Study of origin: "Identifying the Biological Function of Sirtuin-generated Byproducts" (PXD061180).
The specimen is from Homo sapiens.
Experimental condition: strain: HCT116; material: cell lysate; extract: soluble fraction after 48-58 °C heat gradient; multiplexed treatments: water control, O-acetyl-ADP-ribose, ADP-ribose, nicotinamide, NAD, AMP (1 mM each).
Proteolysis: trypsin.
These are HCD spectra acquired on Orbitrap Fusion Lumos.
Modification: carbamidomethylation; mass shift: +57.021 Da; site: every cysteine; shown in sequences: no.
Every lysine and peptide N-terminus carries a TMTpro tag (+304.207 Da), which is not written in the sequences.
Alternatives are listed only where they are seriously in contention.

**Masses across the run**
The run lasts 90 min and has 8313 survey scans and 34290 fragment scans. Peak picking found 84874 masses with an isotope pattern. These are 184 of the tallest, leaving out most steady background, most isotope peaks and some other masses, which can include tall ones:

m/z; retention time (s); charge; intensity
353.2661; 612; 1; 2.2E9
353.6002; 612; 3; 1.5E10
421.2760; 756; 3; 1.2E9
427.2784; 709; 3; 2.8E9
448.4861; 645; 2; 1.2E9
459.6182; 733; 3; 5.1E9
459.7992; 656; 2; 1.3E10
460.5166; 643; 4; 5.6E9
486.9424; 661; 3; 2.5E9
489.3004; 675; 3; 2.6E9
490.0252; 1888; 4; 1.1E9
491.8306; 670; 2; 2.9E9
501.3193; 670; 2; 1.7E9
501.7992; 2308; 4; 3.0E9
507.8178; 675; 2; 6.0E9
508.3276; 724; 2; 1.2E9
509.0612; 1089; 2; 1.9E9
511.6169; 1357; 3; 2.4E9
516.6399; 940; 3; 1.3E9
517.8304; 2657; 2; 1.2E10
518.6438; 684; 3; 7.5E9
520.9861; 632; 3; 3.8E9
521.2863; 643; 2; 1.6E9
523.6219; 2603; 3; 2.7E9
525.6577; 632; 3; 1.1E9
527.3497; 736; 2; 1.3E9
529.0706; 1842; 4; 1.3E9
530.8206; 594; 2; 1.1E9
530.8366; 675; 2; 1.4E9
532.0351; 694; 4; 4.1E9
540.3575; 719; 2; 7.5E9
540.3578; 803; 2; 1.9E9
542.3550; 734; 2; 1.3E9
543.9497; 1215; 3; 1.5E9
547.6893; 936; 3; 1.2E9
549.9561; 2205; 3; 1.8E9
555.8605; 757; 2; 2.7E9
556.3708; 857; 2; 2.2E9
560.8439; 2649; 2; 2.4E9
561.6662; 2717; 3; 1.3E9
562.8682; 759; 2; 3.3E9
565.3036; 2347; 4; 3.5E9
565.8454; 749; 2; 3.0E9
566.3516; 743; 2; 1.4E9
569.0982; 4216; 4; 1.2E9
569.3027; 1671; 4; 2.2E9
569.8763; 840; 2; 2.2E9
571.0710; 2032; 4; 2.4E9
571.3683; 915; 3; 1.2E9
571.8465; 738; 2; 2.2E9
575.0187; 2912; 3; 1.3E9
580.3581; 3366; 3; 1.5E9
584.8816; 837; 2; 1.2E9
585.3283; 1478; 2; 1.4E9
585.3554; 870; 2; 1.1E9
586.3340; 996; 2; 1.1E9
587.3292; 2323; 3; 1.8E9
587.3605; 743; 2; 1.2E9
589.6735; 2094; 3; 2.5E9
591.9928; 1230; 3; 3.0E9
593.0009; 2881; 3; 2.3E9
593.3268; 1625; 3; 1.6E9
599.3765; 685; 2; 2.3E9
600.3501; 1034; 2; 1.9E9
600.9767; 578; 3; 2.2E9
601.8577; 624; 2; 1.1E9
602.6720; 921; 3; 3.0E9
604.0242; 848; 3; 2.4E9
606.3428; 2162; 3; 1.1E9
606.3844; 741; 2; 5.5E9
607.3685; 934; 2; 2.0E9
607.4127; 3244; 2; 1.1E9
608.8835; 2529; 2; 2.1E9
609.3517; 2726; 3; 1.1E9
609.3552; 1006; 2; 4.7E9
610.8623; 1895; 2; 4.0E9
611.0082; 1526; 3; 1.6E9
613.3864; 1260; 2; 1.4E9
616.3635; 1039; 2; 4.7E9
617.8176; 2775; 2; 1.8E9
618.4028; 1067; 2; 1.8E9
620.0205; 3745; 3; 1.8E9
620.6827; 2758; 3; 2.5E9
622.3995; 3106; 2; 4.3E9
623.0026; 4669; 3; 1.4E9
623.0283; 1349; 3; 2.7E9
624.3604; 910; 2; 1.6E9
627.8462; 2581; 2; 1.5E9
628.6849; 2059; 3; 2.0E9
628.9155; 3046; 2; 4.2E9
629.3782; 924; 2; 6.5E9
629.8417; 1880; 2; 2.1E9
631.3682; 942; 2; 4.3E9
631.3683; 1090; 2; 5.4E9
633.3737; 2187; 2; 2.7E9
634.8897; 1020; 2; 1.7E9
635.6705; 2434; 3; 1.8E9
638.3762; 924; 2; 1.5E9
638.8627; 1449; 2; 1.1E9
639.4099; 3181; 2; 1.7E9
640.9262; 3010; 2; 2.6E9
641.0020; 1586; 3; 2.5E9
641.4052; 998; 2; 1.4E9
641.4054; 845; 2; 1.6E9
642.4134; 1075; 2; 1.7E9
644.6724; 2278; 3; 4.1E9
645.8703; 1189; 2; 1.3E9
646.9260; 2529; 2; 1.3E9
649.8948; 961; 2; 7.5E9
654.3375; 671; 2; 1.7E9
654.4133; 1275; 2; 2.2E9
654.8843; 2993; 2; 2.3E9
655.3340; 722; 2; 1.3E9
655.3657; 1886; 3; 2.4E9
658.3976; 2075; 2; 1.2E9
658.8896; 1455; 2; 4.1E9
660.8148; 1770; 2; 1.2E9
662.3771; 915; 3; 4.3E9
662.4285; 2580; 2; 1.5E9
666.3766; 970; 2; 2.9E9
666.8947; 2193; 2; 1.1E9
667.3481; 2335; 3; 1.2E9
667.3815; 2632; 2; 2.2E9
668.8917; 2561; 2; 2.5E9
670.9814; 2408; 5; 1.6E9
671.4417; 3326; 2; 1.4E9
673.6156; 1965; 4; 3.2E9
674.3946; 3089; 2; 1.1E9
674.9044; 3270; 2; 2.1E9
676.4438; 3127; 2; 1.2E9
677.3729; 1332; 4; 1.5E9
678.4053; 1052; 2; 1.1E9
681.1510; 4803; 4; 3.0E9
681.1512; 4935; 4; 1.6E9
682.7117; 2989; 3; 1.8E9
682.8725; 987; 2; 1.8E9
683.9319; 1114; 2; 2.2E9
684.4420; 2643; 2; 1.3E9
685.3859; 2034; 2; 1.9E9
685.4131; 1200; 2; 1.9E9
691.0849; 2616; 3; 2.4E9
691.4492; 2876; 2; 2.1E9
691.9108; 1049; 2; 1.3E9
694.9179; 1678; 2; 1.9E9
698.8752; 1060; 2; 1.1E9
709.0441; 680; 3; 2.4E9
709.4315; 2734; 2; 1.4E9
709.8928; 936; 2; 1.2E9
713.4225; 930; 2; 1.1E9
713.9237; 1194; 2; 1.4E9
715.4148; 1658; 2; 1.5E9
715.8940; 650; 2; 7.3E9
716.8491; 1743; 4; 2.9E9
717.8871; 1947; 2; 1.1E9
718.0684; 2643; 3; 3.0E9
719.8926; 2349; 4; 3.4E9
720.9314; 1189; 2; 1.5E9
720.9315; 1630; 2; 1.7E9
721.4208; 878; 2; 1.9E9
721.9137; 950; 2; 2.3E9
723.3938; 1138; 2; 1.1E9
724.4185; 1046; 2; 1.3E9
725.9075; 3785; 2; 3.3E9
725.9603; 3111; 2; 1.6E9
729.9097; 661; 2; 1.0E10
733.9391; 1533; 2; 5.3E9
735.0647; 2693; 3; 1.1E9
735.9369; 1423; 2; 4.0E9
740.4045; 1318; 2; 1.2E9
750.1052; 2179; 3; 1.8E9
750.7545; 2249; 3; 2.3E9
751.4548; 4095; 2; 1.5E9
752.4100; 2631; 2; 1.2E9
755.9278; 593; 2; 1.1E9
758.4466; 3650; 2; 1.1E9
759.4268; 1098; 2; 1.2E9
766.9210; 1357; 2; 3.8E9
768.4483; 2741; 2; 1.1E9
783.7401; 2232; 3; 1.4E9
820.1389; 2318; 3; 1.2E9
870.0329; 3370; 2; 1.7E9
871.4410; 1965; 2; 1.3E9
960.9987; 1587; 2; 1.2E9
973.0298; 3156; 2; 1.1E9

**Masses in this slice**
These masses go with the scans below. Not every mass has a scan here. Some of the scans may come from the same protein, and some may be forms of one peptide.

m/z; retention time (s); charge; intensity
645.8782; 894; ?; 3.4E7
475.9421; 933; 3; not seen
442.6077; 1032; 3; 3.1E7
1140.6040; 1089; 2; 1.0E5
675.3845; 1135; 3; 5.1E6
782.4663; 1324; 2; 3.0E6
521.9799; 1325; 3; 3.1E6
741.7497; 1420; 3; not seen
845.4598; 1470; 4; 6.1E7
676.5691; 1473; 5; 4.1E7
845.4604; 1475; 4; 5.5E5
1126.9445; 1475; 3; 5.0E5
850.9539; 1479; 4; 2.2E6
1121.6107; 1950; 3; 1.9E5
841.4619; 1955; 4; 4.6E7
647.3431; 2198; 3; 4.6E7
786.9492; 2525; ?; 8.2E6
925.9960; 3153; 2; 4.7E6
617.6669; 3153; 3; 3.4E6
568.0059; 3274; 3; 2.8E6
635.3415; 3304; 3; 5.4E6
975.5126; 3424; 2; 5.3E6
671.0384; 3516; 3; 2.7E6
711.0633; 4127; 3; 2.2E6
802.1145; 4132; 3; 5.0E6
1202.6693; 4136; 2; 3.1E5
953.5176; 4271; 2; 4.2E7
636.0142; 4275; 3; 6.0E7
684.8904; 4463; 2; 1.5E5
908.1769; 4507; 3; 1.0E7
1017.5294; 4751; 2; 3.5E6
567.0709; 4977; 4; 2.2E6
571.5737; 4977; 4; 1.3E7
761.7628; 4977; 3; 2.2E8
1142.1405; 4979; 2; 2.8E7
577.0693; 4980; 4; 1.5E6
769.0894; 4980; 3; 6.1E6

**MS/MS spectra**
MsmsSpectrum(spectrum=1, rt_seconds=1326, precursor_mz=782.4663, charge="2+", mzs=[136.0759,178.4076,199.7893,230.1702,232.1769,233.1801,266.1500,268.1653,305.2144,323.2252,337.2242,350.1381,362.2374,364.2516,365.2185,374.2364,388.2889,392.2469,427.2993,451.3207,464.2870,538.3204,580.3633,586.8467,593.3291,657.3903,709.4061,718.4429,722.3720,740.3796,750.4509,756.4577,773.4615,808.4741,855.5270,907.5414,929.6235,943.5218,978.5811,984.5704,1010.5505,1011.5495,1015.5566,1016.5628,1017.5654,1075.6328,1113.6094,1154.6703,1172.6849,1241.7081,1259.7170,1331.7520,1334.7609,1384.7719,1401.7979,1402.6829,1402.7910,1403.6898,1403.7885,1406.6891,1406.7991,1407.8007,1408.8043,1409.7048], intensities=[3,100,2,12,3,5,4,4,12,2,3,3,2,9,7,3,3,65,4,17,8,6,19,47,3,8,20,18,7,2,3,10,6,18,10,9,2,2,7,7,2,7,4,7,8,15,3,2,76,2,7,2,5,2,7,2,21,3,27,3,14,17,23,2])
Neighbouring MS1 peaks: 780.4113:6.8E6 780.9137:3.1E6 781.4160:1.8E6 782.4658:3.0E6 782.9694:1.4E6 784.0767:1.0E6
First choice: SPPAVVEEK, 99%
Fragment matches: y8 = 1172.6849, b1 = 392.2469, y8^2 = 586.8467, y3 = 709.4061, y2 = 580.3633, y4 = 808.4741, y1 = 451.3207, y7 = 1075.6328, whole tag = 305.2144, b5 = 756.4577, b6 = 855.5270, a1 = 364.2516, y5 = 907.5414, b4 = 657.3903, int. PPAVV = 464.2870, int. PPAV = 365.2185, b7 = 984.5704, y6 = 978.5811, y7^2 = 538.3204, precursor-H2O^2 = 773.4615, int. PPA = 266.1500, int. PAV = 268.1653, b8 = 1113.6094, int. PPAVVE = 593.3291, y8-H2O = 1154.6703

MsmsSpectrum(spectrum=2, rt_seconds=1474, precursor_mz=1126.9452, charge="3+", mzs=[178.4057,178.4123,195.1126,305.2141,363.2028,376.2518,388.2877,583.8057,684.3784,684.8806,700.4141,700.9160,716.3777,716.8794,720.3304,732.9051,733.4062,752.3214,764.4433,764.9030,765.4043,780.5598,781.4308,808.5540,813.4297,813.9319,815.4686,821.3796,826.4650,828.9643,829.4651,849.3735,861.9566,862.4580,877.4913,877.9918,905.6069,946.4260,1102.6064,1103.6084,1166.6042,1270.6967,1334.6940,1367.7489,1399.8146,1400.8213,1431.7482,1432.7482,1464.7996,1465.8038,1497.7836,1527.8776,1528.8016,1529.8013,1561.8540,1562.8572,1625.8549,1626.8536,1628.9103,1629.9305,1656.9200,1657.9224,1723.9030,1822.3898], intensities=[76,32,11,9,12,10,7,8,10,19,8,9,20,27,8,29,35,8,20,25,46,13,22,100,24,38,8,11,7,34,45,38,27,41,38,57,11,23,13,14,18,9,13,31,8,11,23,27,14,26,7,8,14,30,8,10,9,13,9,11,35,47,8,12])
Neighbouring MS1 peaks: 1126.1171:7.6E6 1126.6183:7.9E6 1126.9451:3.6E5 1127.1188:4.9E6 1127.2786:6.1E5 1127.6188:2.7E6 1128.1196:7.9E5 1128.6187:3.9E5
First choice: AKPPPGGGEQEPPPPPAPQDVEM(ox)K, 99%
Fragment matches: b2 = 808.5540, b12^2+i = 877.9918, b11+i = 1657.9224, y11^2+i = 765.4043, b11^2+i = 829.4651, y13^2+i = 862.4580, b12^2 = 877.4913, y12^2+i = 813.9319, b11 = 1656.9200, y11-CH4SO^2+i = 733.4062, b11^2 = 828.9643, y10-CH4SO = 1367.7489, y11-CH4SO^2 = 732.9051, y10^2+i = 716.8794, y13^2 = 861.9566, y10+i = 1432.7482, y11^2 = 764.9030, y12^2 = 813.4297, y10 = 1431.7482, y12-CH4SO^2 = 781.4308, b10^2 = 764.4433, y10^2 = 716.3777, y7 = 1166.6042, y7-CH4SO+i = 1103.6084, y11-CH4SO = 1464.7996, y11 = 1528.8016, y12+i = 1626.8536, y7-CH4SO = 1102.6064, y9 = 1334.6940, a2 = 780.5598, int. PPPA = 363.2028, b9+i = 1400.8213, b3 = 905.6069, y12-CH4SO+i = 1562.8572, y10-CH4SO^2 = 684.3784, b1 = 376.2518, y12 = 1625.8549, whole tag = 305.2141, y9-CH4SO = 1270.6967, b9^2+i = 700.9160, b9^2 = 700.4141, b9 = 1399.8146, b10 = 1527.8776, y12-CH4SO = 1561.8540, y7^2 = 583.8057, y4 = 826.4650

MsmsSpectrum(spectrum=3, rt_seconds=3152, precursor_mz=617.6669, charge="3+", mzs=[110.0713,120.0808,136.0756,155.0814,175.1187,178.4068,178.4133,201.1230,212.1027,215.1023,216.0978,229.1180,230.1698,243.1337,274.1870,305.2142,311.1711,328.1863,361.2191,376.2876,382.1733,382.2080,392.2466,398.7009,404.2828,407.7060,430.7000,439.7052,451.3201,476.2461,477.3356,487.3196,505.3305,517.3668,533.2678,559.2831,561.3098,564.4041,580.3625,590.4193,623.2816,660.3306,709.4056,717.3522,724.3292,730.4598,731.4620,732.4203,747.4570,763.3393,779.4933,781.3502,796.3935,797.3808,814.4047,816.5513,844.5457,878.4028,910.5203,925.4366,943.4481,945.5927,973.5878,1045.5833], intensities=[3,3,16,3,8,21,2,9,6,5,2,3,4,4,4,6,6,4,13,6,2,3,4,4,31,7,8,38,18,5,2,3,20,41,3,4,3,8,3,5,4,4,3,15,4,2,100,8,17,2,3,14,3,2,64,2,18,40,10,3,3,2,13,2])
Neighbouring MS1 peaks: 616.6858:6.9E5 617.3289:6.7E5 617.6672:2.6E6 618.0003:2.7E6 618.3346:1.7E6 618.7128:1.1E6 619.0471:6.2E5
First choice: VLVDLEPGTM(ox)DSVR, 99%
Fragment matches: b4 = 731.4620, y8-CH4SO = 814.4047, b2 = 517.3668, y8 = 878.4028, y8^2 = 439.7052, b1 = 404.2828, b5 = 844.5457, y7-CH4SO = 717.3522, y7 = 781.3502, y3 = 361.2191, b6 = 973.5878, int. DL-CO = 201.1230, y1 = 175.1187, y8-H2O^2 = 430.7000, y8-CH4SO^2 = 407.7060, a1 = 376.2876, whole tag = 305.2142, y4 = 476.2461, int. VD = 215.1023, y5-CH4SO = 559.2831, y6 = 724.3292, y2 = 274.1870, y6-CH4SO = 660.3306, int. LVD = 328.1863, y5 = 623.2816, int. LE = 243.1337, int. PG = 155.0814, int. DL = 229.1180, y9-CH4SO = 943.4481, a5 = 816.5513, a6 = 945.5927, y7-H2O = 763.3393, y7-H2O^2 = 382.1733

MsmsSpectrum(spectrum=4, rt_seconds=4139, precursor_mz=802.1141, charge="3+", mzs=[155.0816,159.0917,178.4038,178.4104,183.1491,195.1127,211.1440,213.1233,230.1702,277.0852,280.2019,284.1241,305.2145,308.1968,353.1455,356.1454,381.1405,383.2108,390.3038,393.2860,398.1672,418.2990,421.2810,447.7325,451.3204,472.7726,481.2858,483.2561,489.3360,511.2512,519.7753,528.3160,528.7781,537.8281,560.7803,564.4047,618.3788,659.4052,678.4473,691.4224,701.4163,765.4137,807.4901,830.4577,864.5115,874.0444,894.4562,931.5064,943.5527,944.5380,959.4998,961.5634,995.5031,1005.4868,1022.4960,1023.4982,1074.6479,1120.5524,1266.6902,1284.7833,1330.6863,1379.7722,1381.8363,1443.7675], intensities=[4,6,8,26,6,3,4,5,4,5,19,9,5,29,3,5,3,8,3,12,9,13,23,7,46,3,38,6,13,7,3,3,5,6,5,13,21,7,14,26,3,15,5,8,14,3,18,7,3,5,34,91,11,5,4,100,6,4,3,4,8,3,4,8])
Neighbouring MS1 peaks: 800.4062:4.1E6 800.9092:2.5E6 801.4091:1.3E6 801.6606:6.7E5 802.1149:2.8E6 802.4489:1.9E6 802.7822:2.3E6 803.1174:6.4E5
First choice: LAEM(ox)EEPPLLPGENIK, 99%
Fragment matches: b6 = 1023.4982, y6 = 961.5634, y1 = 451.3204, y6^2 = 481.2858, b6-CH4SO = 959.4998, int. PPL = 308.1968, y10^2 = 691.4224, int. PPLL = 421.2810, b3 = 618.3788, b5 = 894.4562, b4 = 765.4137, y5 = 864.5115, y3 = 678.4473, b2 = 489.3360, y2 = 564.4047, b1 = 418.2990, a6 = 995.5031, int. PGEN = 398.1672, int. PGE = 284.1241, b5-CH4SO = 830.4577, b9 = 1330.6863, b10 = 1443.7675, int. PGENI = 511.2512, int. PL-CO = 183.1491, y7 = 1074.6479, y7^2 = 537.8281, whole tag = 305.2145, int. EM(ox) = 277.0852, y6-NH3 = 944.5380, b6-H2O = 1005.4868, int. EEP = 356.1454, y4 = 807.4901, y10 = 1381.8363, int. PG = 155.0816, int. PL = 211.1440, y9 = 1284.7833, b7 = 1120.5524, y6-H2O = 943.5527, a1 = 390.3038, y6-NH3^2 = 472.7726, b4-CH4SO = 701.4163, b10-CH4SO = 1379.7722, int. PP = 195.1127, b9-CH4SO = 1266.6902

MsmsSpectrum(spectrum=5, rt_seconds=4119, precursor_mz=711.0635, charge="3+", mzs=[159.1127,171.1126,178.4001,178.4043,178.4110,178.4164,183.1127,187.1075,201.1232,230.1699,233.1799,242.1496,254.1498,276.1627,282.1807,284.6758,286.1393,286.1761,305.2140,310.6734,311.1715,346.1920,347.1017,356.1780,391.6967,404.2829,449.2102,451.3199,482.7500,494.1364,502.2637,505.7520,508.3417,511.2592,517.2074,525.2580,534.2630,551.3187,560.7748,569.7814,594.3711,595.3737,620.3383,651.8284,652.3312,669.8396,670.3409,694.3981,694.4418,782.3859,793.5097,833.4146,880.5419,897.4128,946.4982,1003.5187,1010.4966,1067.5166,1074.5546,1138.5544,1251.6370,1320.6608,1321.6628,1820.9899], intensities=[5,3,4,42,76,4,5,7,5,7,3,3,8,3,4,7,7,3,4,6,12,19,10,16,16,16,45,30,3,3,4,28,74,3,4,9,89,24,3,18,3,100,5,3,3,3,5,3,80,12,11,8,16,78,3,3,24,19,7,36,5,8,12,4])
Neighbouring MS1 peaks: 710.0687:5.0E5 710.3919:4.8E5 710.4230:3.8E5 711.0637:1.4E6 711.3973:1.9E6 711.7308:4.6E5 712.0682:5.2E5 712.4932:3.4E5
First choice: VM(ox)CADLGALSVVSGK, 99%
Fragment matches: y3 = 595.3737, y4 = 694.4418, b5 = 897.4128, y2 = 508.3417, b8 = 1138.5544, y1 = 451.3199, b2 = 551.3187, b6 = 1010.4966, b7 = 1067.5166, y6 = 880.5419, b1 = 404.2829, b4 = 782.3859, y5 = 793.5097, int. CAD = 347.1017, b5-CH4SO = 833.4146, b10-H2O = 1320.6608, b8-CH4SO = 1074.5546, int. SV = 187.1075, int. DLG = 286.1393, int. SV-CO = 159.1127, int. LS = 201.1232, b9 = 1251.6370, int. LS-H2O = 183.1127, whole tag = 305.2140, b6-CH4SO = 946.4982, int. LGA = 242.1496, int. LG = 171.1126, int. SVV = 286.1761, b7-CH4SO = 1003.5187, int. M(ox)CAD = 494.1364

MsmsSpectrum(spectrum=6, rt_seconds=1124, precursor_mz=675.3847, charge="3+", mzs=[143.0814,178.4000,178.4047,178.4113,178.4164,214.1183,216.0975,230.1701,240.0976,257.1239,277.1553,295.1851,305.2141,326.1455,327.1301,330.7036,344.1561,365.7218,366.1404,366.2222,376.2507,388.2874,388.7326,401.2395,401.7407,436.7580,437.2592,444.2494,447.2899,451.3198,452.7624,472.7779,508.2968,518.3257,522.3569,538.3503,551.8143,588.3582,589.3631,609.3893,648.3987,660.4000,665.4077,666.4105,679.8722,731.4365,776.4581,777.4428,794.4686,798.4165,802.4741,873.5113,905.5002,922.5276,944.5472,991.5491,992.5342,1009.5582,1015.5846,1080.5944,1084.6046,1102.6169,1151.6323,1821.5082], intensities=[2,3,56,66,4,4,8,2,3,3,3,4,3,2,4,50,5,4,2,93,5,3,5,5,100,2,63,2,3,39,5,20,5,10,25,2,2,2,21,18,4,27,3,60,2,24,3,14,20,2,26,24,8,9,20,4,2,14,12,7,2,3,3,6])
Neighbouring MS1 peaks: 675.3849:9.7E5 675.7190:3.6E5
First choice: AAAAAAAAAASQQGSAK, 99%
Fragment matches: y4 = 666.4105, y1 = 451.3198, b5 = 660.4000, b7 = 802.4741, y2 = 522.3569, b6 = 731.4365, b8 = 873.5113, b4 = 589.3631, y5 = 794.4686, b9 = 944.5472, y3 = 609.3893, y7 = 1009.5582, y5-NH3 = 777.4428, b10 = 1015.5846, b3 = 518.3257, y6 = 922.5276, y6-NH3 = 905.5002, int. SQ = 216.0975, y8 = 1080.5944, y6-H2O^2 = 452.7624, int. SQQ = 344.1561, y5-H2O^2 = 388.7326, b1 = 376.2507, int. AAA = 214.1183, y4-H2O = 648.3987, y7-H2O = 991.5491, y5-H2O = 776.4581, b11 = 1102.6169, whole tag = 305.2141, y9 = 1151.6323, int. QQ = 257.1239, b2 = 447.2899, int. SQQ-H2O = 326.1455, b11-H2O = 1084.6046, int. AA = 143.0814, y7-NH3 = 992.5342

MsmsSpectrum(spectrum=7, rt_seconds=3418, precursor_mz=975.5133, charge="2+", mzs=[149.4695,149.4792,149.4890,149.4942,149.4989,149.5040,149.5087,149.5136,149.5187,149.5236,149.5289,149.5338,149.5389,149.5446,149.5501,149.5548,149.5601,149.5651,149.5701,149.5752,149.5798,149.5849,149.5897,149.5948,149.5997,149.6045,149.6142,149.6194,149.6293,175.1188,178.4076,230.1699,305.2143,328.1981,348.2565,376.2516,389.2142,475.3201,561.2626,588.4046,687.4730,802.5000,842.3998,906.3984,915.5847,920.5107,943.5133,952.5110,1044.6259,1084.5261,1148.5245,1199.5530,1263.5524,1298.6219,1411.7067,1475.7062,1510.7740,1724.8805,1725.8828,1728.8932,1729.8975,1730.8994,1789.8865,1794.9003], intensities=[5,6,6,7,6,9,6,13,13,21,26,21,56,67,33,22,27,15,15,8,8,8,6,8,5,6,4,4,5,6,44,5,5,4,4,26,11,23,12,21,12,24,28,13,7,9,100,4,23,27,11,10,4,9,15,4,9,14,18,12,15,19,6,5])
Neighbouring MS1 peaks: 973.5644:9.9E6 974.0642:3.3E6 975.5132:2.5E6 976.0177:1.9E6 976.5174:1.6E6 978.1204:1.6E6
First choice: AVLVDLEPGTM(ox)DS(fo)VR, 70% or AVLVDLEP(ox)GTMDS(fo)VR, 15%
These differ only in where the modification sits.
Fragment matches, assuming the first: precursor-CH4SO^2 = 943.5133, y8-CH4SO = 842.3998, y10-CH4SO = 1084.5261, b1 = 376.2516, b5 = 802.5000, b2 = 475.3201, b7 = 1044.6259, b3 = 588.4046, y13-CH4SO = 1411.7067, y8 = 906.3984, b4 = 687.4730, y3 = 389.2142, y10 = 1148.5245, y11-CH4SO = 1199.5530, y12-CH4SO = 1298.6219, y14-CH4SO = 1510.7740, b6 = 915.5847, y1 = 175.1188, whole tag = 305.2143, a1 = 348.2565, y13 = 1475.7062, y11 = 1263.5524

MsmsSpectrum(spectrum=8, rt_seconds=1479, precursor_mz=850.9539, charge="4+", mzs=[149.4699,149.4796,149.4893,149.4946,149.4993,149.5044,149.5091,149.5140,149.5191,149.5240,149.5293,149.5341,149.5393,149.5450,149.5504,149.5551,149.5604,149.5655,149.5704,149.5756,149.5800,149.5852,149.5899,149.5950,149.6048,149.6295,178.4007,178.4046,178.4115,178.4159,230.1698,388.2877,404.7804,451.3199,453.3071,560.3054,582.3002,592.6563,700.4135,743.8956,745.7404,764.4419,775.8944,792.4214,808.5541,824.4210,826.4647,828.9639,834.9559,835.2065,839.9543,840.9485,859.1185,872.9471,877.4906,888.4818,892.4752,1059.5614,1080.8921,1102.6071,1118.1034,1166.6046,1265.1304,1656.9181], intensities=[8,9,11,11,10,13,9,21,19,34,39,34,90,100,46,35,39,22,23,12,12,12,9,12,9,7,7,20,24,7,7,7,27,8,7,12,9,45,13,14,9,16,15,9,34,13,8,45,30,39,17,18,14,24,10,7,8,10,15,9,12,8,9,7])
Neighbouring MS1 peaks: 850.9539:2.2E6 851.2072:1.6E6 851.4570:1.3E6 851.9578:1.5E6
First choice: unknown

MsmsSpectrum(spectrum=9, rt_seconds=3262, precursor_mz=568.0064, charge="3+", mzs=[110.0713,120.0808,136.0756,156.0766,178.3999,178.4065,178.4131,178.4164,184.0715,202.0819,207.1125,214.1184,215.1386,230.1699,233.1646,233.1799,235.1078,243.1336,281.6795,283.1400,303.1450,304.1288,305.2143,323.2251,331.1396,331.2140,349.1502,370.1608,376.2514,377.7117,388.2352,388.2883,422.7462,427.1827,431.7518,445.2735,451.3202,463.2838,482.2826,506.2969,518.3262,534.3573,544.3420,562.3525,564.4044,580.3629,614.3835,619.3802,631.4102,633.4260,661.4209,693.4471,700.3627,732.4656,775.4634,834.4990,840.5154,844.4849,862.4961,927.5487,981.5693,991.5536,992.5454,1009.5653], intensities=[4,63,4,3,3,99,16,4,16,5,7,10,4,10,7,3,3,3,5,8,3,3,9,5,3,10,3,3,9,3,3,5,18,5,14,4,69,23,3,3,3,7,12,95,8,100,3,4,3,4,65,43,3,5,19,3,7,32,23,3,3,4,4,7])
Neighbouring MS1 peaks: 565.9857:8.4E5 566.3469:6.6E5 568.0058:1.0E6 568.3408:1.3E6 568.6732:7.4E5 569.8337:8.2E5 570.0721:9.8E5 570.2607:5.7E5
First choice: ASVVNSFIEK, 99%
Fragment matches: y2 = 580.3629, b3 = 562.3525, y1 = 451.3202, b4 = 661.4209, imm(F) = 120.0808, y3 = 693.4471, b6-H2O = 844.4849, b2 = 463.2838, b6 = 862.4961, b5 = 775.4634, int. NS-H2O = 184.0715, b3-H2O = 544.3420, int. VN = 214.1184, whole tag = 305.2143, b1 = 376.2514, a3 = 534.3573, int. SF-CO = 207.1125, b7 = 1009.5653, y4 = 840.5154, int. NS = 202.0819, y2-H2O^2 = 281.6795, int. IE-CO = 215.1386, b2-H2O = 445.2735, b7-NH3 = 992.5454, b7-H2O = 991.5536, a4 = 633.4260, a6 = 834.4990, int. NSF = 349.1502, a7 = 981.5693, int. SF = 235.1078, int. NSF-H2O = 331.1396, y5 = 927.5487, int. IE = 243.1336

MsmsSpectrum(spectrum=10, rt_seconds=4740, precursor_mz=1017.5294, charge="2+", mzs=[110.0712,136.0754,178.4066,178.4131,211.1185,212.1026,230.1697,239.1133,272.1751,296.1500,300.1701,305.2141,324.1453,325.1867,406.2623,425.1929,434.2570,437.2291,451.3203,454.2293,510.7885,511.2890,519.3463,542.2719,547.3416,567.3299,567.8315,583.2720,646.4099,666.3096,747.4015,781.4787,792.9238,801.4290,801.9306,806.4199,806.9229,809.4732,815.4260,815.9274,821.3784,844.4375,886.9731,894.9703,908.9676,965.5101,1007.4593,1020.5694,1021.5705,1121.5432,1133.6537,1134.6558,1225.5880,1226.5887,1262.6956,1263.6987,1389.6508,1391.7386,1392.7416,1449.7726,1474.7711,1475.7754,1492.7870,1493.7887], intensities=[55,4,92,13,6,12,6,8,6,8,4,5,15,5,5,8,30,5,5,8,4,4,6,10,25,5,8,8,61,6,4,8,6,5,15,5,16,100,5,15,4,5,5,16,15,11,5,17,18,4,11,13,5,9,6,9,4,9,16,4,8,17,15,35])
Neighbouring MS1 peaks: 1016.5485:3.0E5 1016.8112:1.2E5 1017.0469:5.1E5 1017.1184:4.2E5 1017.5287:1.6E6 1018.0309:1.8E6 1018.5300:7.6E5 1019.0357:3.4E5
First choice: EIVYPNIEETHWLS, 99%
Fragment matches: b4 = 809.4732, b3 = 646.4099, imm(H) = 110.0712, b1 = 434.2570, b2 = 547.3416, b6+i = 1021.5705, b6 = 1020.5694, int. HW = 324.1453, b10 = 1492.7870, b7+i = 1134.6558, int. PN = 212.1026, b7 = 1133.6537, y4 = 542.2719, b8+i = 1263.6987, b9 = 1391.7386, int. THW = 425.1929, int. TH = 239.1133, int. PNIE = 454.2293, int. PNIEE = 583.2720, b10-H2O = 1474.7711, a4 = 781.4787, int. HW-CO = 296.1500, b8 = 1262.6956, int. TH-CO = 211.1185, int. WL-CO = 272.1751, a2 = 519.3463, y10 = 1225.5880, b11-H2O^2 = 806.4199, int. PNI = 325.1867, b11^2 = 815.4260, whole tag = 305.2141, a1 = 406.2623, int. HWL = 437.2291, imm(Y) = 136.0754, int. WL = 300.1701

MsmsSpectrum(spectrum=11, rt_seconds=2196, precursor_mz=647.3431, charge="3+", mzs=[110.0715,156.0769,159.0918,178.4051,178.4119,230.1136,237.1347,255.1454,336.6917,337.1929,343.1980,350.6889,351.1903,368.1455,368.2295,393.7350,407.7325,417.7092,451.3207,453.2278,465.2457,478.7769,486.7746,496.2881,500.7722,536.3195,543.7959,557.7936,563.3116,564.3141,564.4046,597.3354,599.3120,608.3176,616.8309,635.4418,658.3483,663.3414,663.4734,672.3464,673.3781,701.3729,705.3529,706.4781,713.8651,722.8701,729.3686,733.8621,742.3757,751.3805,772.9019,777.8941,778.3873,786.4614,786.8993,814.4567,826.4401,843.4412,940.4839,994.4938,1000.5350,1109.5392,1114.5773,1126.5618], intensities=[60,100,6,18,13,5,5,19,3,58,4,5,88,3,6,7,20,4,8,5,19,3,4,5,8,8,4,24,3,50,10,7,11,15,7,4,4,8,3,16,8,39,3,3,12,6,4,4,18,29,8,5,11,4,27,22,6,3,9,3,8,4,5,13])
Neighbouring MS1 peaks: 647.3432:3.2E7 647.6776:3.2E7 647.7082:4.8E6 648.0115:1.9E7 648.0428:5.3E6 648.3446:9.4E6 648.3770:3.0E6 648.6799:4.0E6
First choice: CVHIWNTQTGALVH, 99%
Fragment matches: y1 = 156.0769, b3^2 = 351.1903, imm(H) = 110.0715, b2 = 564.3141, b3 = 701.3729, b10^2 = 751.3805, b11^2 = 786.8993, b6^2 = 557.7936, b4 = 814.4567, b4^2 = 407.7325, b1 = 465.2457, y2 = 255.1454, b10-H2O^2 = 742.3757, b8^2 = 672.3464, b7^2 = 608.3176, y10 = 1126.5618, b9-H2O^2 = 713.8651, b7-H2O^2 = 599.3120, b11-NH3^2 = 778.3873, y9 = 940.4839, b5 = 1000.5350, b5^2 = 500.7722, a2 = 536.3195, b8-H2O^2 = 663.3414, a3 = 673.3781, y6 = 597.3354, imm(W) = 159.0918, y3 = 368.2295, y8 = 826.4401, b9^2 = 722.8701, y2-H2O = 237.1347, int. TQ = 230.1136, y5 = 496.2881, b6 = 1114.5773, b11-H2O^2 = 777.8941, a4 = 786.4614, y10-NH3 = 1109.5392, int. TGAL = 343.1980, b12^2 = 843.4412

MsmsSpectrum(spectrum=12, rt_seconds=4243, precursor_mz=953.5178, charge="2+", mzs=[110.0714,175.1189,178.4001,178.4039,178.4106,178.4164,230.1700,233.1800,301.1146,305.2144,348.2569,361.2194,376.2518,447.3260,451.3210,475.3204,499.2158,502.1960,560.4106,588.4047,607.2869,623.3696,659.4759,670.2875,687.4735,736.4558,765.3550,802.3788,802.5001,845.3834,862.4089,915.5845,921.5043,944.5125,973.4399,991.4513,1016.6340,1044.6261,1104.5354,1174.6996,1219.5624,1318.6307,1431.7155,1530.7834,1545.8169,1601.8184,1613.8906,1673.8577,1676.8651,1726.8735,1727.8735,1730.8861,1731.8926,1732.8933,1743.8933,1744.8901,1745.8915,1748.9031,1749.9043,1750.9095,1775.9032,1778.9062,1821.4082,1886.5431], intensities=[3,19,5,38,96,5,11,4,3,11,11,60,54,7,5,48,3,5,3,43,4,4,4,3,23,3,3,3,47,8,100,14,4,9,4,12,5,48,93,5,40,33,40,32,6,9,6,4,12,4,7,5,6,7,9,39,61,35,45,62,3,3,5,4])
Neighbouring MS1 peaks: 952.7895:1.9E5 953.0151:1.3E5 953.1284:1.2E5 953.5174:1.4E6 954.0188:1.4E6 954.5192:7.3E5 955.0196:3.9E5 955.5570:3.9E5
First choice: AVLVDLEPGTMDSVR, 99%
Fragment matches: y8 = 862.4089, y10 = 1104.5354, y3 = 361.2194, b1 = 376.2518, b7 = 1044.6261, b2 = 475.3204, b5 = 802.5001, b3 = 588.4047, y13 = 1431.7155, y11 = 1219.5624, y12 = 1318.6307, y14 = 1530.7834, b4 = 687.4735, y1 = 175.1189, b6 = 915.5845, y9 = 991.4513, whole tag = 305.2144, a1 = 348.2569, precursor-H2O^2 = 944.5125, y8-NH3 = 845.3834, a2 = 447.3260, b12 = 1545.8169, int. PGTMD = 502.1960, a7 = 1016.6340, y9-H2O = 973.4399, a4 = 659.4759, y5 = 607.2869, y7 = 765.3550, a3 = 560.4106

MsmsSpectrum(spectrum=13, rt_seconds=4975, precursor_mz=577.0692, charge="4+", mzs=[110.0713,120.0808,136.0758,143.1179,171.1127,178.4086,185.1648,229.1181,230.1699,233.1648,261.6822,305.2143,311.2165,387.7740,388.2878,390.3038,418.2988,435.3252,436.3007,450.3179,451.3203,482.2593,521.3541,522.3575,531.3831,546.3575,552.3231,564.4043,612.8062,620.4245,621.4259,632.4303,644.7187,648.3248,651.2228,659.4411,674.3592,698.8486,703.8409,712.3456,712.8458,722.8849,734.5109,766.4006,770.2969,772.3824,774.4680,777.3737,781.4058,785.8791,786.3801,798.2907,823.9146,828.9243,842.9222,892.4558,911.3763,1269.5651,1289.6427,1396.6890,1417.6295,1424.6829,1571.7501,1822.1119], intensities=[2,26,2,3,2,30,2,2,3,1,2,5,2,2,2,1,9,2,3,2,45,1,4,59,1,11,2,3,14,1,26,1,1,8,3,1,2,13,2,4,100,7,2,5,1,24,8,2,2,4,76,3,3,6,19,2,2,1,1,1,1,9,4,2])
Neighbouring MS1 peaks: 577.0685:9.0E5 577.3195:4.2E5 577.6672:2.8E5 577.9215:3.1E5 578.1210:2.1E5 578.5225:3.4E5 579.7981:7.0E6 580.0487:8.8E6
First choice: LQLDSPEDAEFIVAK and a sodium ion in place of a proton (+21.982 Da), position not fixed by the fragments, 90%
Fragment matches: y2 = 522.3575, y1 = 451.3203, y3 = 621.4259, imm(F) = 120.0808, b2 = 546.3575, b1 = 418.2988, b10 = 1424.6829, b4 = 774.4680, y10^2 = 722.8849, y11^2 = 766.4006, whole tag = 305.2143, b11 = 1571.7501, y12^2 = 823.9146, y9^2 = 674.3592, y2^2 = 261.6822, y4 = 734.5109, y3^2 = 311.2165, a1 = 390.3038, b3 = 659.4411, a10 = 1396.6890

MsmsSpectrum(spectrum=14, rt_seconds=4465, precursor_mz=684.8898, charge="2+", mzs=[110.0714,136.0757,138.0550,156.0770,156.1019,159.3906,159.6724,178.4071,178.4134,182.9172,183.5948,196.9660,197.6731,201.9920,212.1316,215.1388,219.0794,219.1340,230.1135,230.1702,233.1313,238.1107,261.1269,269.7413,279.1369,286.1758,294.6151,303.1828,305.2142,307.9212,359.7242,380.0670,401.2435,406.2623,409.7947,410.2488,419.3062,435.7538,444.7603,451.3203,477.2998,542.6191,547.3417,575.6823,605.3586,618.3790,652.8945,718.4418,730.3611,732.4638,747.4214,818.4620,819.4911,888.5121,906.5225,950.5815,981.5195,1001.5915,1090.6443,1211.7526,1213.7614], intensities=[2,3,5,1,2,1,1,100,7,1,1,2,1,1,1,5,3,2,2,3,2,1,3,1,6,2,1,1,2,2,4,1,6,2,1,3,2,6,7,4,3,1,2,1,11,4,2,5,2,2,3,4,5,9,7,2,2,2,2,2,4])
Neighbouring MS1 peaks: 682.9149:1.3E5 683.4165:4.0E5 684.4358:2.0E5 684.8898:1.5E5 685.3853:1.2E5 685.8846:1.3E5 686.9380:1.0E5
First choice: TAQLTSLAM(ox)L, 99%
Fragment matches: b3 = 605.3586, b6-H2O = 888.5121, b6 = 906.5225, y2 = 279.1369, b4 = 718.4418, y2-CH4SO = 215.1388, b5 = 819.4911, y2-H2O = 261.1269, b2 = 477.2998, y3-CH4SO = 286.1758, b7-H2O = 1001.5915, b1 = 406.2623, b8 = 1090.6443, precursor-CH4SO^2 = 652.8945, whole tag = 305.2142

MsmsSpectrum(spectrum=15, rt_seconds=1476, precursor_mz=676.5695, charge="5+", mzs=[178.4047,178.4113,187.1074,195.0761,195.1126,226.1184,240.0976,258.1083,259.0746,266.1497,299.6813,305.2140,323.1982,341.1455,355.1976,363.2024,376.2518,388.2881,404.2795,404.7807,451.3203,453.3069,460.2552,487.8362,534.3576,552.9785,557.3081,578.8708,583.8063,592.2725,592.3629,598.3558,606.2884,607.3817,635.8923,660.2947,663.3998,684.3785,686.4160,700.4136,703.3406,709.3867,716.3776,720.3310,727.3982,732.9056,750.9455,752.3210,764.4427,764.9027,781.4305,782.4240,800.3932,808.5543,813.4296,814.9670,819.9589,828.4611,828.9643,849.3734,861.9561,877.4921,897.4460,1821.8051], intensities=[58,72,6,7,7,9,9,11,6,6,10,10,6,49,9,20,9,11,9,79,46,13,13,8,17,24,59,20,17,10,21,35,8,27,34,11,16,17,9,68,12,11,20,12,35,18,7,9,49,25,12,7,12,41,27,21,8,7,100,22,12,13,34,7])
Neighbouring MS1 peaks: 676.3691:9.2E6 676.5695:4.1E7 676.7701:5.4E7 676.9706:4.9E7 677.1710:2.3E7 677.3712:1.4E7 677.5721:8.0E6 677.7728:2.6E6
Same neutral mass as scan 2, at another charge and at about the same time. The peaks in common include that scan's b10^2, b11^2, b12^2, y7^2, y10^2, y11^2, y12^2 and y13^2.
First choice: AKPPPGGGEQEPPPPPAPQDVEM(ox)K, 99%
Fragment matches: b11^2 = 828.9643, b2^2 = 404.7807, b9^2 = 700.4136, int. PPPPPA = 557.3081, b10^2 = 764.4427, int. PQD = 341.1455, y1 = 451.3203, b2 = 808.5543, y2 = 598.3558, y3 = 727.3982, b8^2 = 635.8923, y12^2 = 813.4296, b7^2 = 607.3817, y11^2 = 764.9027, int. PPPA = 363.2024, b6^2 = 578.8708, y10^2 = 716.3776, y11-CH4SO^2 = 732.9056, y10-CH4SO^2 = 684.3785, y7^2 = 583.8063, y2-CH4SO = 534.3576, y3-CH4SO = 663.3998, int. PPPPA = 460.2552, b3^2 = 453.3069, b12^2 = 877.4921, y13^2 = 861.9561, y12-CH4SO^2 = 781.4305, y3-H2O = 709.3867, int. EQ = 258.1083, y2^2 = 299.6813, whole tag = 305.2140, int. PQ = 226.1184, int. EQ-H2O = 240.0976, b1 = 376.2518, y3-H2O^2 = 355.1976, b11-H2O^2 = 819.9589, int. PPAPQD = 606.2884, int. PP = 195.1126, int. PPA = 266.1497

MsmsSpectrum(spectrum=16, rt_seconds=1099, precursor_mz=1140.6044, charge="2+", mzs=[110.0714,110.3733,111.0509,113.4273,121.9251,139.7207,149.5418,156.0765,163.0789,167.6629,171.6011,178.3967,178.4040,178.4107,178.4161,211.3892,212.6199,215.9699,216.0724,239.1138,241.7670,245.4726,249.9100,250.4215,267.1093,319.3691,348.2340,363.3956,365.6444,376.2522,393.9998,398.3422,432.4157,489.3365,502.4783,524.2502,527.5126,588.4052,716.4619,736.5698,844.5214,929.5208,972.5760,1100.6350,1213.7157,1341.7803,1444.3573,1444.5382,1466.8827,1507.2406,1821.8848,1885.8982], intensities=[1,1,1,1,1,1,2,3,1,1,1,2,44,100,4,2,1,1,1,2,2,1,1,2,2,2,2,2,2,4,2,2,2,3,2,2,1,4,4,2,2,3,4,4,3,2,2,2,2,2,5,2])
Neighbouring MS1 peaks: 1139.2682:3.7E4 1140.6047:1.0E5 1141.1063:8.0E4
First choice: unknown

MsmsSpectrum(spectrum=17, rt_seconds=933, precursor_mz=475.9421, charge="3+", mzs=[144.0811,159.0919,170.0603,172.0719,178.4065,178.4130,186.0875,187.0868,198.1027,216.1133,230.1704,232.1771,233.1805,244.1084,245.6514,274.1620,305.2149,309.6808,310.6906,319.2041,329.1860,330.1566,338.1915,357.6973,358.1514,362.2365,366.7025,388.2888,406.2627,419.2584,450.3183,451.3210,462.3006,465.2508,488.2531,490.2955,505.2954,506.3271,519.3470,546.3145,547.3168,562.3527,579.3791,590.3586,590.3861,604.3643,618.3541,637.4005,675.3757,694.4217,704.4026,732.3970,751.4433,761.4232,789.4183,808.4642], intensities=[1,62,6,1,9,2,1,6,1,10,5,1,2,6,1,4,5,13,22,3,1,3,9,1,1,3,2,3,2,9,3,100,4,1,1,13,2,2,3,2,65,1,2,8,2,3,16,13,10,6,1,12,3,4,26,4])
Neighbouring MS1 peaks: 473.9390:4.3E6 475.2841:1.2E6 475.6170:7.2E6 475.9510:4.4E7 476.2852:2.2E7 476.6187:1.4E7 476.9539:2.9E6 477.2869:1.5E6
First choice: GGAGAGGGWK, 99%
Fragment matches: y1 = 451.3210, b4 = 547.3168, imm(W) = 159.0919, b8 = 789.4183, y2-NH3^2 = 310.6906, b5 = 618.3541, b3 = 490.2955, y2 = 637.4005, b7 = 732.3970, int. GW-CO = 216.1133, b6 = 675.3757, b2 = 419.2584, a5 = 590.3586, y3 = 694.4217, int. GW = 244.1084, whole tag = 305.2149, a3 = 462.3006, a8 = 761.4232, y5 = 808.4642, y4 = 751.4433, y2^2 = 319.2041, b1 = 362.2365, a7 = 704.4026, int. GAG = 186.0875, int. GGG = 172.0719, int. GGGW = 358.1514

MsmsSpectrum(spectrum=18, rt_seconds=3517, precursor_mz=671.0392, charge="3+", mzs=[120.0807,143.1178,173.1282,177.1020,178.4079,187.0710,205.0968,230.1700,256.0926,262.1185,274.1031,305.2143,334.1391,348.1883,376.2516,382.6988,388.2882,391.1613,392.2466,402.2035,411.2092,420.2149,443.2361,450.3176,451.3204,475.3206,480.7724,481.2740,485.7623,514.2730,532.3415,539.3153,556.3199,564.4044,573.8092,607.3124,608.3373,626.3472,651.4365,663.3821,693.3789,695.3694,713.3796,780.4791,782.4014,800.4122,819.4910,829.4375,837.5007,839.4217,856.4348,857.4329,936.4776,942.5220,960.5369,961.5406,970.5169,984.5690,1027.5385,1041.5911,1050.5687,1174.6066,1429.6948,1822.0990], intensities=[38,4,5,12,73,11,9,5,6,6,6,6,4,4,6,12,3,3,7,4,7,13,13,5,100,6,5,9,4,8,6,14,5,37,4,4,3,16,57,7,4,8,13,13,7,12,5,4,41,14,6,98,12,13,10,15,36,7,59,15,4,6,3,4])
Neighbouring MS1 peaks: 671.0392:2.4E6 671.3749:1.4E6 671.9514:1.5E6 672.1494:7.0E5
First choice: SFSSSGIGFGESLK, 99%
Fragment matches: y1 = 451.3204, b6 = 857.4329, b8 = 1027.5385, y3 = 651.4365, y5 = 837.5007, imm(F) = 120.0807, y2 = 564.4044, b7 = 970.5169, b3 = 626.3472, y7 = 1041.5911, b6-H2O = 839.4217, b2 = 539.3153, b4 = 713.3796, a7 = 942.5220, y4 = 780.4791, int. GF-CO = 177.1020, b5 = 800.4122, int. GE = 187.0710, int. GF = 205.0968, b4-H2O = 695.3694, b5-H2O = 782.4014, b1 = 392.2466, y6 = 984.5690, int. GFG = 262.1185, whole tag = 305.2143, int. GES = 274.1031, int. GES-H2O = 256.0926, b9 = 1174.6066, y5-H2O = 819.4910, y11^2 = 693.3789, int. FGE = 334.1391, a6 = 829.4375, b12-H2O = 1429.6948, b3-H2O = 608.3373, int. GFGE = 391.1613

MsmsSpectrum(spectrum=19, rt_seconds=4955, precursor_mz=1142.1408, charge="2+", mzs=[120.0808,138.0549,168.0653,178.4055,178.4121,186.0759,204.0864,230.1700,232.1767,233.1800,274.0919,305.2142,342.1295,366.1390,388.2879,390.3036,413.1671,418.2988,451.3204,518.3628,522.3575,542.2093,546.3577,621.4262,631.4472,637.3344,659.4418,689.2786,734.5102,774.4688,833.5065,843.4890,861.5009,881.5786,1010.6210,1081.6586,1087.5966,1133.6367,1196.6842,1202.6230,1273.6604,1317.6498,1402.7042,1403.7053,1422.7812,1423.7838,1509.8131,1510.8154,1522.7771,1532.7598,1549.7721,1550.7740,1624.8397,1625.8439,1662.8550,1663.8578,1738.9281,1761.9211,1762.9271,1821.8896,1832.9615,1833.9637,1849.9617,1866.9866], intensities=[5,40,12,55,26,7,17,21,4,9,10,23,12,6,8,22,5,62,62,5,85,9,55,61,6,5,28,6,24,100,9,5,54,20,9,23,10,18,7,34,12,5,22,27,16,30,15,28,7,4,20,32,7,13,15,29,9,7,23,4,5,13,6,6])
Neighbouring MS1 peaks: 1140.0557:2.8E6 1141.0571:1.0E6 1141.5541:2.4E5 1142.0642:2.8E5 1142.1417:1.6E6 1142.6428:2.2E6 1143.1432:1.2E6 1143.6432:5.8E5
Compared with scan 13, this peptide measures about 21.98 Da lighter. Shared peaks include that scan's b1, b2, b3, b4, y1, y2, y3 and y4. Shifted by that mass: that scan's b10 to 1402.7042, b11 to 1549.7721.
First choice: LQLDSPEDAEFIVAK, 99%
Fragment matches: b4 = 774.4688, y2 = 522.3575, b1 = 418.2988, y1 = 451.3204, y3 = 621.4262, b2 = 546.3577, b5 = 861.5009, b8 = 1202.6230, b11+i = 1550.7740, b12+i = 1663.8578, b3 = 659.4418, b10+i = 1403.7053, y4 = 734.5102, whole tag = 305.2142, y7 = 1081.6586, a1 = 390.3036, b10 = 1402.7042, y5 = 881.5786, b11 = 1549.7721, precursor-NH3^2 = 1133.6367, y10 = 1422.7812, y11 = 1509.8131, b12 = 1662.8550, y12+i = 1625.8439, b9 = 1273.6604, int. PED = 342.1295, b7 = 1087.5966, y6 = 1010.6210, a5 = 833.5065, int. PEDAE = 542.2093, b13 = 1761.9211, y8 = 1196.6842, y12 = 1624.8397, a3 = 631.4472, int. PEDAEF = 689.2786, b5-H2O = 843.4890, a2 = 518.3628, b14 = 1832.9615, imm(F) = 120.0808, int. PEDA = 413.1671

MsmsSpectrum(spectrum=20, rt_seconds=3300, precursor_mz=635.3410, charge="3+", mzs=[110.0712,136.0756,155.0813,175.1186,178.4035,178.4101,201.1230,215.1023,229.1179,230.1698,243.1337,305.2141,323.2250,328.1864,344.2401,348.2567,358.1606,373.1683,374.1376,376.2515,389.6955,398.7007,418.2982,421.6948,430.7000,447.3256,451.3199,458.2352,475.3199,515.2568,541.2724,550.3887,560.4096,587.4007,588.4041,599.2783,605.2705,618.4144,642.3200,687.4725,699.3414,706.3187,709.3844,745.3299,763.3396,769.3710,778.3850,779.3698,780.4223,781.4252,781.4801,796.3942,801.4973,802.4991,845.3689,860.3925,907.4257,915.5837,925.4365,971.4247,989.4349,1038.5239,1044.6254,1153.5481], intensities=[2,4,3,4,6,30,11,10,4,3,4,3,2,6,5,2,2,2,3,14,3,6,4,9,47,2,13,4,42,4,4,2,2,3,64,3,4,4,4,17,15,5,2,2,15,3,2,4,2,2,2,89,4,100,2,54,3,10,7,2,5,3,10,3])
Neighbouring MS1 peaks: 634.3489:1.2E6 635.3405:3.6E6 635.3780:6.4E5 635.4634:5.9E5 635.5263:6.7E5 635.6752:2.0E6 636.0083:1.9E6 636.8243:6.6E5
First choice: AVLVDLEPGTM(ox)D(-h2o)SVR, 50% or AVLVDLEPGTM(ox)DS(-h2o)VR, 40%
These differ only in where the modification sits.
Fragment matches, assuming the first: b5 = 802.4991, y8-CH4SO = 796.3942, b3 = 588.4041, y8 = 860.3925, y8^2 = 430.7000, b2 = 475.3199, b4 = 687.4725, y7-CH4SO = 699.3414, y7 = 763.3396, b1 = 376.2515, int. DL-CO = 201.1230, b7 = 1044.6254, b6 = 915.5837, int. VD = 215.1023, y8-H2O^2 = 421.6948, y9-CH4SO = 925.4365, y8-CH4SO^2 = 398.7007, int. LVD = 328.1864, y9 = 989.4349, y6 = 706.3187, y6-CH4SO = 642.3200, y5 = 605.2705, int. DL = 229.1179, int. LE = 243.1337, y1 = 175.1186, y5-CH4SO = 541.2724, y4 = 458.2352, y11-CH4SO = 1153.5481, whole tag = 305.2141, int. PG = 155.0813, y10-CH4SO = 1038.5239, a2 = 447.3256, a3 = 560.4096, int. DLE = 358.1606, y7-H2O = 745.3299, y9-H2O = 971.4247, a1 = 348.2567, y7-H2O^2 = 373.1683

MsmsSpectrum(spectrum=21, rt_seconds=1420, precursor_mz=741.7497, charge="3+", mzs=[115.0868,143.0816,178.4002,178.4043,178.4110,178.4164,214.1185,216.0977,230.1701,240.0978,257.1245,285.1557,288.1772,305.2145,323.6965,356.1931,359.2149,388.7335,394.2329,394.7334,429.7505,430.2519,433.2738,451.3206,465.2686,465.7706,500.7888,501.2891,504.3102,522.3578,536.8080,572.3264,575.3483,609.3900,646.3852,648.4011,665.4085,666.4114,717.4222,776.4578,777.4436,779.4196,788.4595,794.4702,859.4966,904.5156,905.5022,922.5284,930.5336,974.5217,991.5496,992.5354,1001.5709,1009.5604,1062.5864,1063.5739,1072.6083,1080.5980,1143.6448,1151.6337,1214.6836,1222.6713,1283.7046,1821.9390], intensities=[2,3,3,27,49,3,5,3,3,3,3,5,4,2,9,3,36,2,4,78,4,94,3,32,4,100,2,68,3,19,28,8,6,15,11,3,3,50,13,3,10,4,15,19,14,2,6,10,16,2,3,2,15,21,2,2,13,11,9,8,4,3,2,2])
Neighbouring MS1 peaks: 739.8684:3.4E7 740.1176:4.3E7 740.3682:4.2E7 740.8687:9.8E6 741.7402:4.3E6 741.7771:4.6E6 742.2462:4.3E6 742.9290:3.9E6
Against scan 6, the neutral mass is about 199.10 Da heavier. The peaks in common include scan 6's y2, y3, y4, y5, y6, y7, y8 and y9. Shifted by that mass: that scan's b1 to 575.3483 (b3 here), b2 to 646.3852 (b4 here), b3 to 717.4222 (b5 here), b4 to 788.4595 (b6 here), b5 to 859.4966 (b7 here).
First choice: QAAAAAAAAAAASQQGSAK, 99%
Fragment matches: y4 = 666.4114, y1 = 451.3206, y7 = 1009.5604, y5 = 794.4702, y2 = 522.3578, b8 = 930.5336, b6 = 788.4595, b9 = 1001.5709, y3 = 609.3900, b7 = 859.4966, b10 = 1072.6083, b5 = 717.4222, y8 = 1080.5980, b4 = 646.3852, y5-NH3 = 777.4436, y6 = 922.5284, b11 = 1143.6448, y9 = 1151.6337, b3 = 575.3483, y6-NH3 = 905.5022, int. AAA = 214.1185, int. AAAA = 285.1557, b12 = 1214.6836, y4-H2O = 648.4011, y5-H2O = 776.4578, y10 = 1222.6713, b2 = 504.3102, y7-H2O = 991.5496, int. GSA = 216.0977, b1 = 433.2738, whole tag = 305.2145, y7-NH3 = 992.5354, b13-H2O = 1283.7046, y5-H2O^2 = 388.7335, y8-H2O = 1062.5864, y6-H2O = 904.5156, y8-NH3 = 1063.5739

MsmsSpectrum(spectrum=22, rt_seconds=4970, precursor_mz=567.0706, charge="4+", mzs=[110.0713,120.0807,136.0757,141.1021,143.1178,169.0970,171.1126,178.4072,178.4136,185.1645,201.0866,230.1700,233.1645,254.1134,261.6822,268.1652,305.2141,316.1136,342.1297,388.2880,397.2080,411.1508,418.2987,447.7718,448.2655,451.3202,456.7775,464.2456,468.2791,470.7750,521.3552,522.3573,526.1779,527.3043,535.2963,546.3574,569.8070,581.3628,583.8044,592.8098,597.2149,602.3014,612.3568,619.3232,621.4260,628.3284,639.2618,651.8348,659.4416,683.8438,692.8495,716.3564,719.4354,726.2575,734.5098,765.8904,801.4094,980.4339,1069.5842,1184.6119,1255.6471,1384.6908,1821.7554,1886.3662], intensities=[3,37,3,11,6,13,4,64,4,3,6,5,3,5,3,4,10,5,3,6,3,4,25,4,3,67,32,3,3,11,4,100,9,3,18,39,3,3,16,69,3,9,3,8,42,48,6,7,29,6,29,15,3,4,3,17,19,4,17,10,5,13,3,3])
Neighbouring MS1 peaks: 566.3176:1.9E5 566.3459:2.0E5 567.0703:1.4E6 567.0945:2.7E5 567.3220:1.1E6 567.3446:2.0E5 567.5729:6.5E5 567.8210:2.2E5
First choice: LQLD(-h2o)SPEDAEFIVAK, 45% or LQLDS(-h2o)PEDAEFIVAK, 35%
These differ only in where the modification sits.
Fragment matches, assuming the first: y2 = 522.3573, y1 = 451.3202, y3 = 621.4260, b2 = 546.3574, imm(F) = 120.0807, b3 = 659.4416, b1 = 418.2987, b7 = 1069.5842, b10 = 1384.6908, whole tag = 305.2141, b8 = 1184.6119, int. VA-CO = 143.1178, int. AE = 201.0866, int. EDA = 316.1136, b9 = 1255.6471, int. D(-h2o)SPE = 411.1508, int. VA = 171.1126, y4 = 734.5098, y2^2 = 261.6822, int. PED = 342.1297

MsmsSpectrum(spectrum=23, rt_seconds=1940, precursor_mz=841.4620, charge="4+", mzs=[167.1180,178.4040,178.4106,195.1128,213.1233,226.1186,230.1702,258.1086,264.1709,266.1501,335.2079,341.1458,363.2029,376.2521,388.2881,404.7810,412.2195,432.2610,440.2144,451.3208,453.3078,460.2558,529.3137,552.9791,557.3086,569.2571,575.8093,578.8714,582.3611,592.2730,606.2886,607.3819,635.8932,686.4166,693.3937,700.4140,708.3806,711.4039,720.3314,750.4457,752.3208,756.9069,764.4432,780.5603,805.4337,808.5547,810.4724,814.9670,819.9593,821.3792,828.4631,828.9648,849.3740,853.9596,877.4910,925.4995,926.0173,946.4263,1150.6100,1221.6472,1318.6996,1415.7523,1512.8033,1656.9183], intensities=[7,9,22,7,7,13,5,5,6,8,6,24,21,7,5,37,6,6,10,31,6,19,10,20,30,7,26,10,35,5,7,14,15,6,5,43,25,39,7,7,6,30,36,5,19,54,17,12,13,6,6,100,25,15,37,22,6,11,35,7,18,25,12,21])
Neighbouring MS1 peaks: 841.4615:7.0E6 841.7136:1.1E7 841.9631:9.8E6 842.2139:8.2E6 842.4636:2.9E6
Relative to scan 15, this peptide measures about 15.99 Da lighter. The peaks in common include that scan's b6^2, b7^2, b8^2, b9^2, b10^2, b11^2, b12^2 and y1. Shifted by that mass, divided by the ion's charge: scan 15's y2 to 582.3611, y3 to 711.4039, y7^2 to 575.8093, y10^2 to 708.3806, y11^2 to 756.9069.
First choice: AKPPPGGGEQEPPPPPAPQDVEMK, 99%
Fragment matches: b11^2 = 828.9648, b2 = 808.5547, b9^2 = 700.4140, y3 = 711.4039, b12^2 = 877.4910, b2^2 = 404.7810, b10^2 = 764.4432, y2 = 582.3611, y7 = 1150.6100, y1 = 451.3208, int. PPPPPA = 557.3086, y11^2 = 756.9069, y7^2 = 575.8093, y10 = 1415.7523, y10^2 = 708.3806, int. PQD = 341.1458, y5 = 925.4995, int. PPPA = 363.2029, b11 = 1656.9183, int. PPPPA = 460.2558, y12^2 = 805.4337, y9 = 1318.6996, y4 = 810.4724, y13^2 = 853.9596, b8^2 = 635.8932, b7^2 = 607.3819, b11-H2O^2 = 819.9593, int. PQ = 226.1186, y11 = 1512.8033, b6^2 = 578.8714, int. PQDV = 440.2144, int. PPA = 266.1501, int. PP = 195.1128, int. PPAPQD = 606.2886, b1 = 376.2521, y8 = 1221.6472, int. PQDVE = 569.2571, int. PP-CO = 167.1180, b3^2 = 453.3078, b13^2 = 926.0173, int. EQ = 258.1086, y3-H2O = 693.3937, a2 = 780.5603

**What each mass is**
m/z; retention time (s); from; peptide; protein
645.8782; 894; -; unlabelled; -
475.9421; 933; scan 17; GGAGAGGGWK; GLG1
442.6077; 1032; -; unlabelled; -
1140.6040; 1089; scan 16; unlabelled; -
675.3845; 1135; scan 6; AAAAAAAAAASQQGSAK; TBL1XR1
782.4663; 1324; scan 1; SPPAVVEEK; ZNF618
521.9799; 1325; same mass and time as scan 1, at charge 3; SPPAVVEEK; ZNF618
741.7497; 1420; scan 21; QAAAAAAAAAAASQQGSAK; TBL1XR1
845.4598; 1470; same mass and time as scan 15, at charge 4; AKPPPGGGEQEPPPPPAPQDVEM(ox)K; PSMD3
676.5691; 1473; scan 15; AKPPPGGGEQEPPPPPAPQDVEM(ox)K; PSMD3
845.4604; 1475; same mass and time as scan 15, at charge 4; AKPPPGGGEQEPPPPPAPQDVEM(ox)K; PSMD3
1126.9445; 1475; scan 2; AKPPPGGGEQEPPPPPAPQDVEM(ox)K; PSMD3
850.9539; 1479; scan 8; unlabelled; -
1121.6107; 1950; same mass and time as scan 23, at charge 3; AKPPPGGGEQEPPPPPAPQDVEMK; PSMD3
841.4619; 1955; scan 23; AKPPPGGGEQEPPPPPAPQDVEMK; PSMD3
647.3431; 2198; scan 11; CVHIWNTQTGALVH; TBL1XR1
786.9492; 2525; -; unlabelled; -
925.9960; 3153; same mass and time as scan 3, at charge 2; VLVDLEPGTM(ox)DSVR; TUBB4B (or a close relative)
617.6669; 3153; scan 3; VLVDLEPGTM(ox)DSVR; TUBB4B (or a close relative)
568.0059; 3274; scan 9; ASVVNSFIEK; NUDT15
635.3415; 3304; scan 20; AVLVDLEPGTM(ox)D(-h2o)SVR (site uncertain); TUBB4B (or a close relative)
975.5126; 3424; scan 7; AVLVDLEPGTM(ox)DS(fo)VR (site uncertain); TUBB4B (or a close relative)
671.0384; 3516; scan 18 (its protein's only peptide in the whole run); SFSSSGIGFGESLK; NUP153 (rests on one peptide)
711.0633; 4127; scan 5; VM(ox)CADLGALSVVSGK; ZNF618
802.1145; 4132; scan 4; LAEM(ox)EEPPLLPGENIK; MTMR2
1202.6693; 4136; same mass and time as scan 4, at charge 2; LAEM(ox)EEPPLLPGENIK; MTMR2
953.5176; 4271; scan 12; AVLVDLEPGTMDSVR; TUBB4B (or a close relative)
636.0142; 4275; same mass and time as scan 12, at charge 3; AVLVDLEPGTMDSVR; TUBB4B (or a close relative)
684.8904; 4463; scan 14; TAQLTSLAM(ox)L; MTMR2 (or a close relative)
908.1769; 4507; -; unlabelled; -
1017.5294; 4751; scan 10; EIVYPNIEETHWLS; MTMR2
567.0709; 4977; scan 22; LQLD(-h2o)SPEDAEFIVAK (site uncertain); PSMD3
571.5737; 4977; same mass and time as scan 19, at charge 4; LQLDSPEDAEFIVAK; PSMD3
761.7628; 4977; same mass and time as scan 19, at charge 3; LQLDSPEDAEFIVAK; PSMD3
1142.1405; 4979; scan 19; LQLDSPEDAEFIVAK; PSMD3
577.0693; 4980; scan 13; LQLDSPEDAEFIVAK with a sodium ion in place of a proton (+21.982 Da); the site is not settled; PSMD3
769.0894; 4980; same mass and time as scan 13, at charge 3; LQLDSPEDAEFIVAK plus a sodium ion in place of a proton (+21.982 Da), site not determined; PSMD3

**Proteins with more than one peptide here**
- Scans 1 and 5: 2 peptides of Zinc finger protein 618 (ZNF618, Q5T7W0). These scans cover residues 429-437 and 476-490 of its 954 residues.
- Scans 2, 13, 15, 19, 22 and 23: 2 peptides of 26S proteasome non-ATPase regulatory subunit 3 (PSMD3, O43242). These scans cover residues 15-38 and 426-440 of its 534 residues.
- Scans 3, 7, 12 and 20: 2 peptides of Tubulin beta-4B chain (TUBB4B, P68371). These scans cover residues 63-77 of its 445 residues. Each could also come from a close relative.
- Scans 4, 10 and 14: 3 peptides of Phosphatidylinositol-3,5-bisphosphate 3-phosphatase MTMR2 (MTMR2, Q13614). These scans cover residues 70-85, 368-381 and 424-433 of its 643 residues. 1 of the peptides could also come from a close relative.
- Scans 6, 11 and 21: 3 peptides of F-box-like/WD repeat-containing protein TBL1XR1 (TBL1XR1, Q9BZK7). These scans cover residues 107-125 and 465-478 of its 514 residues.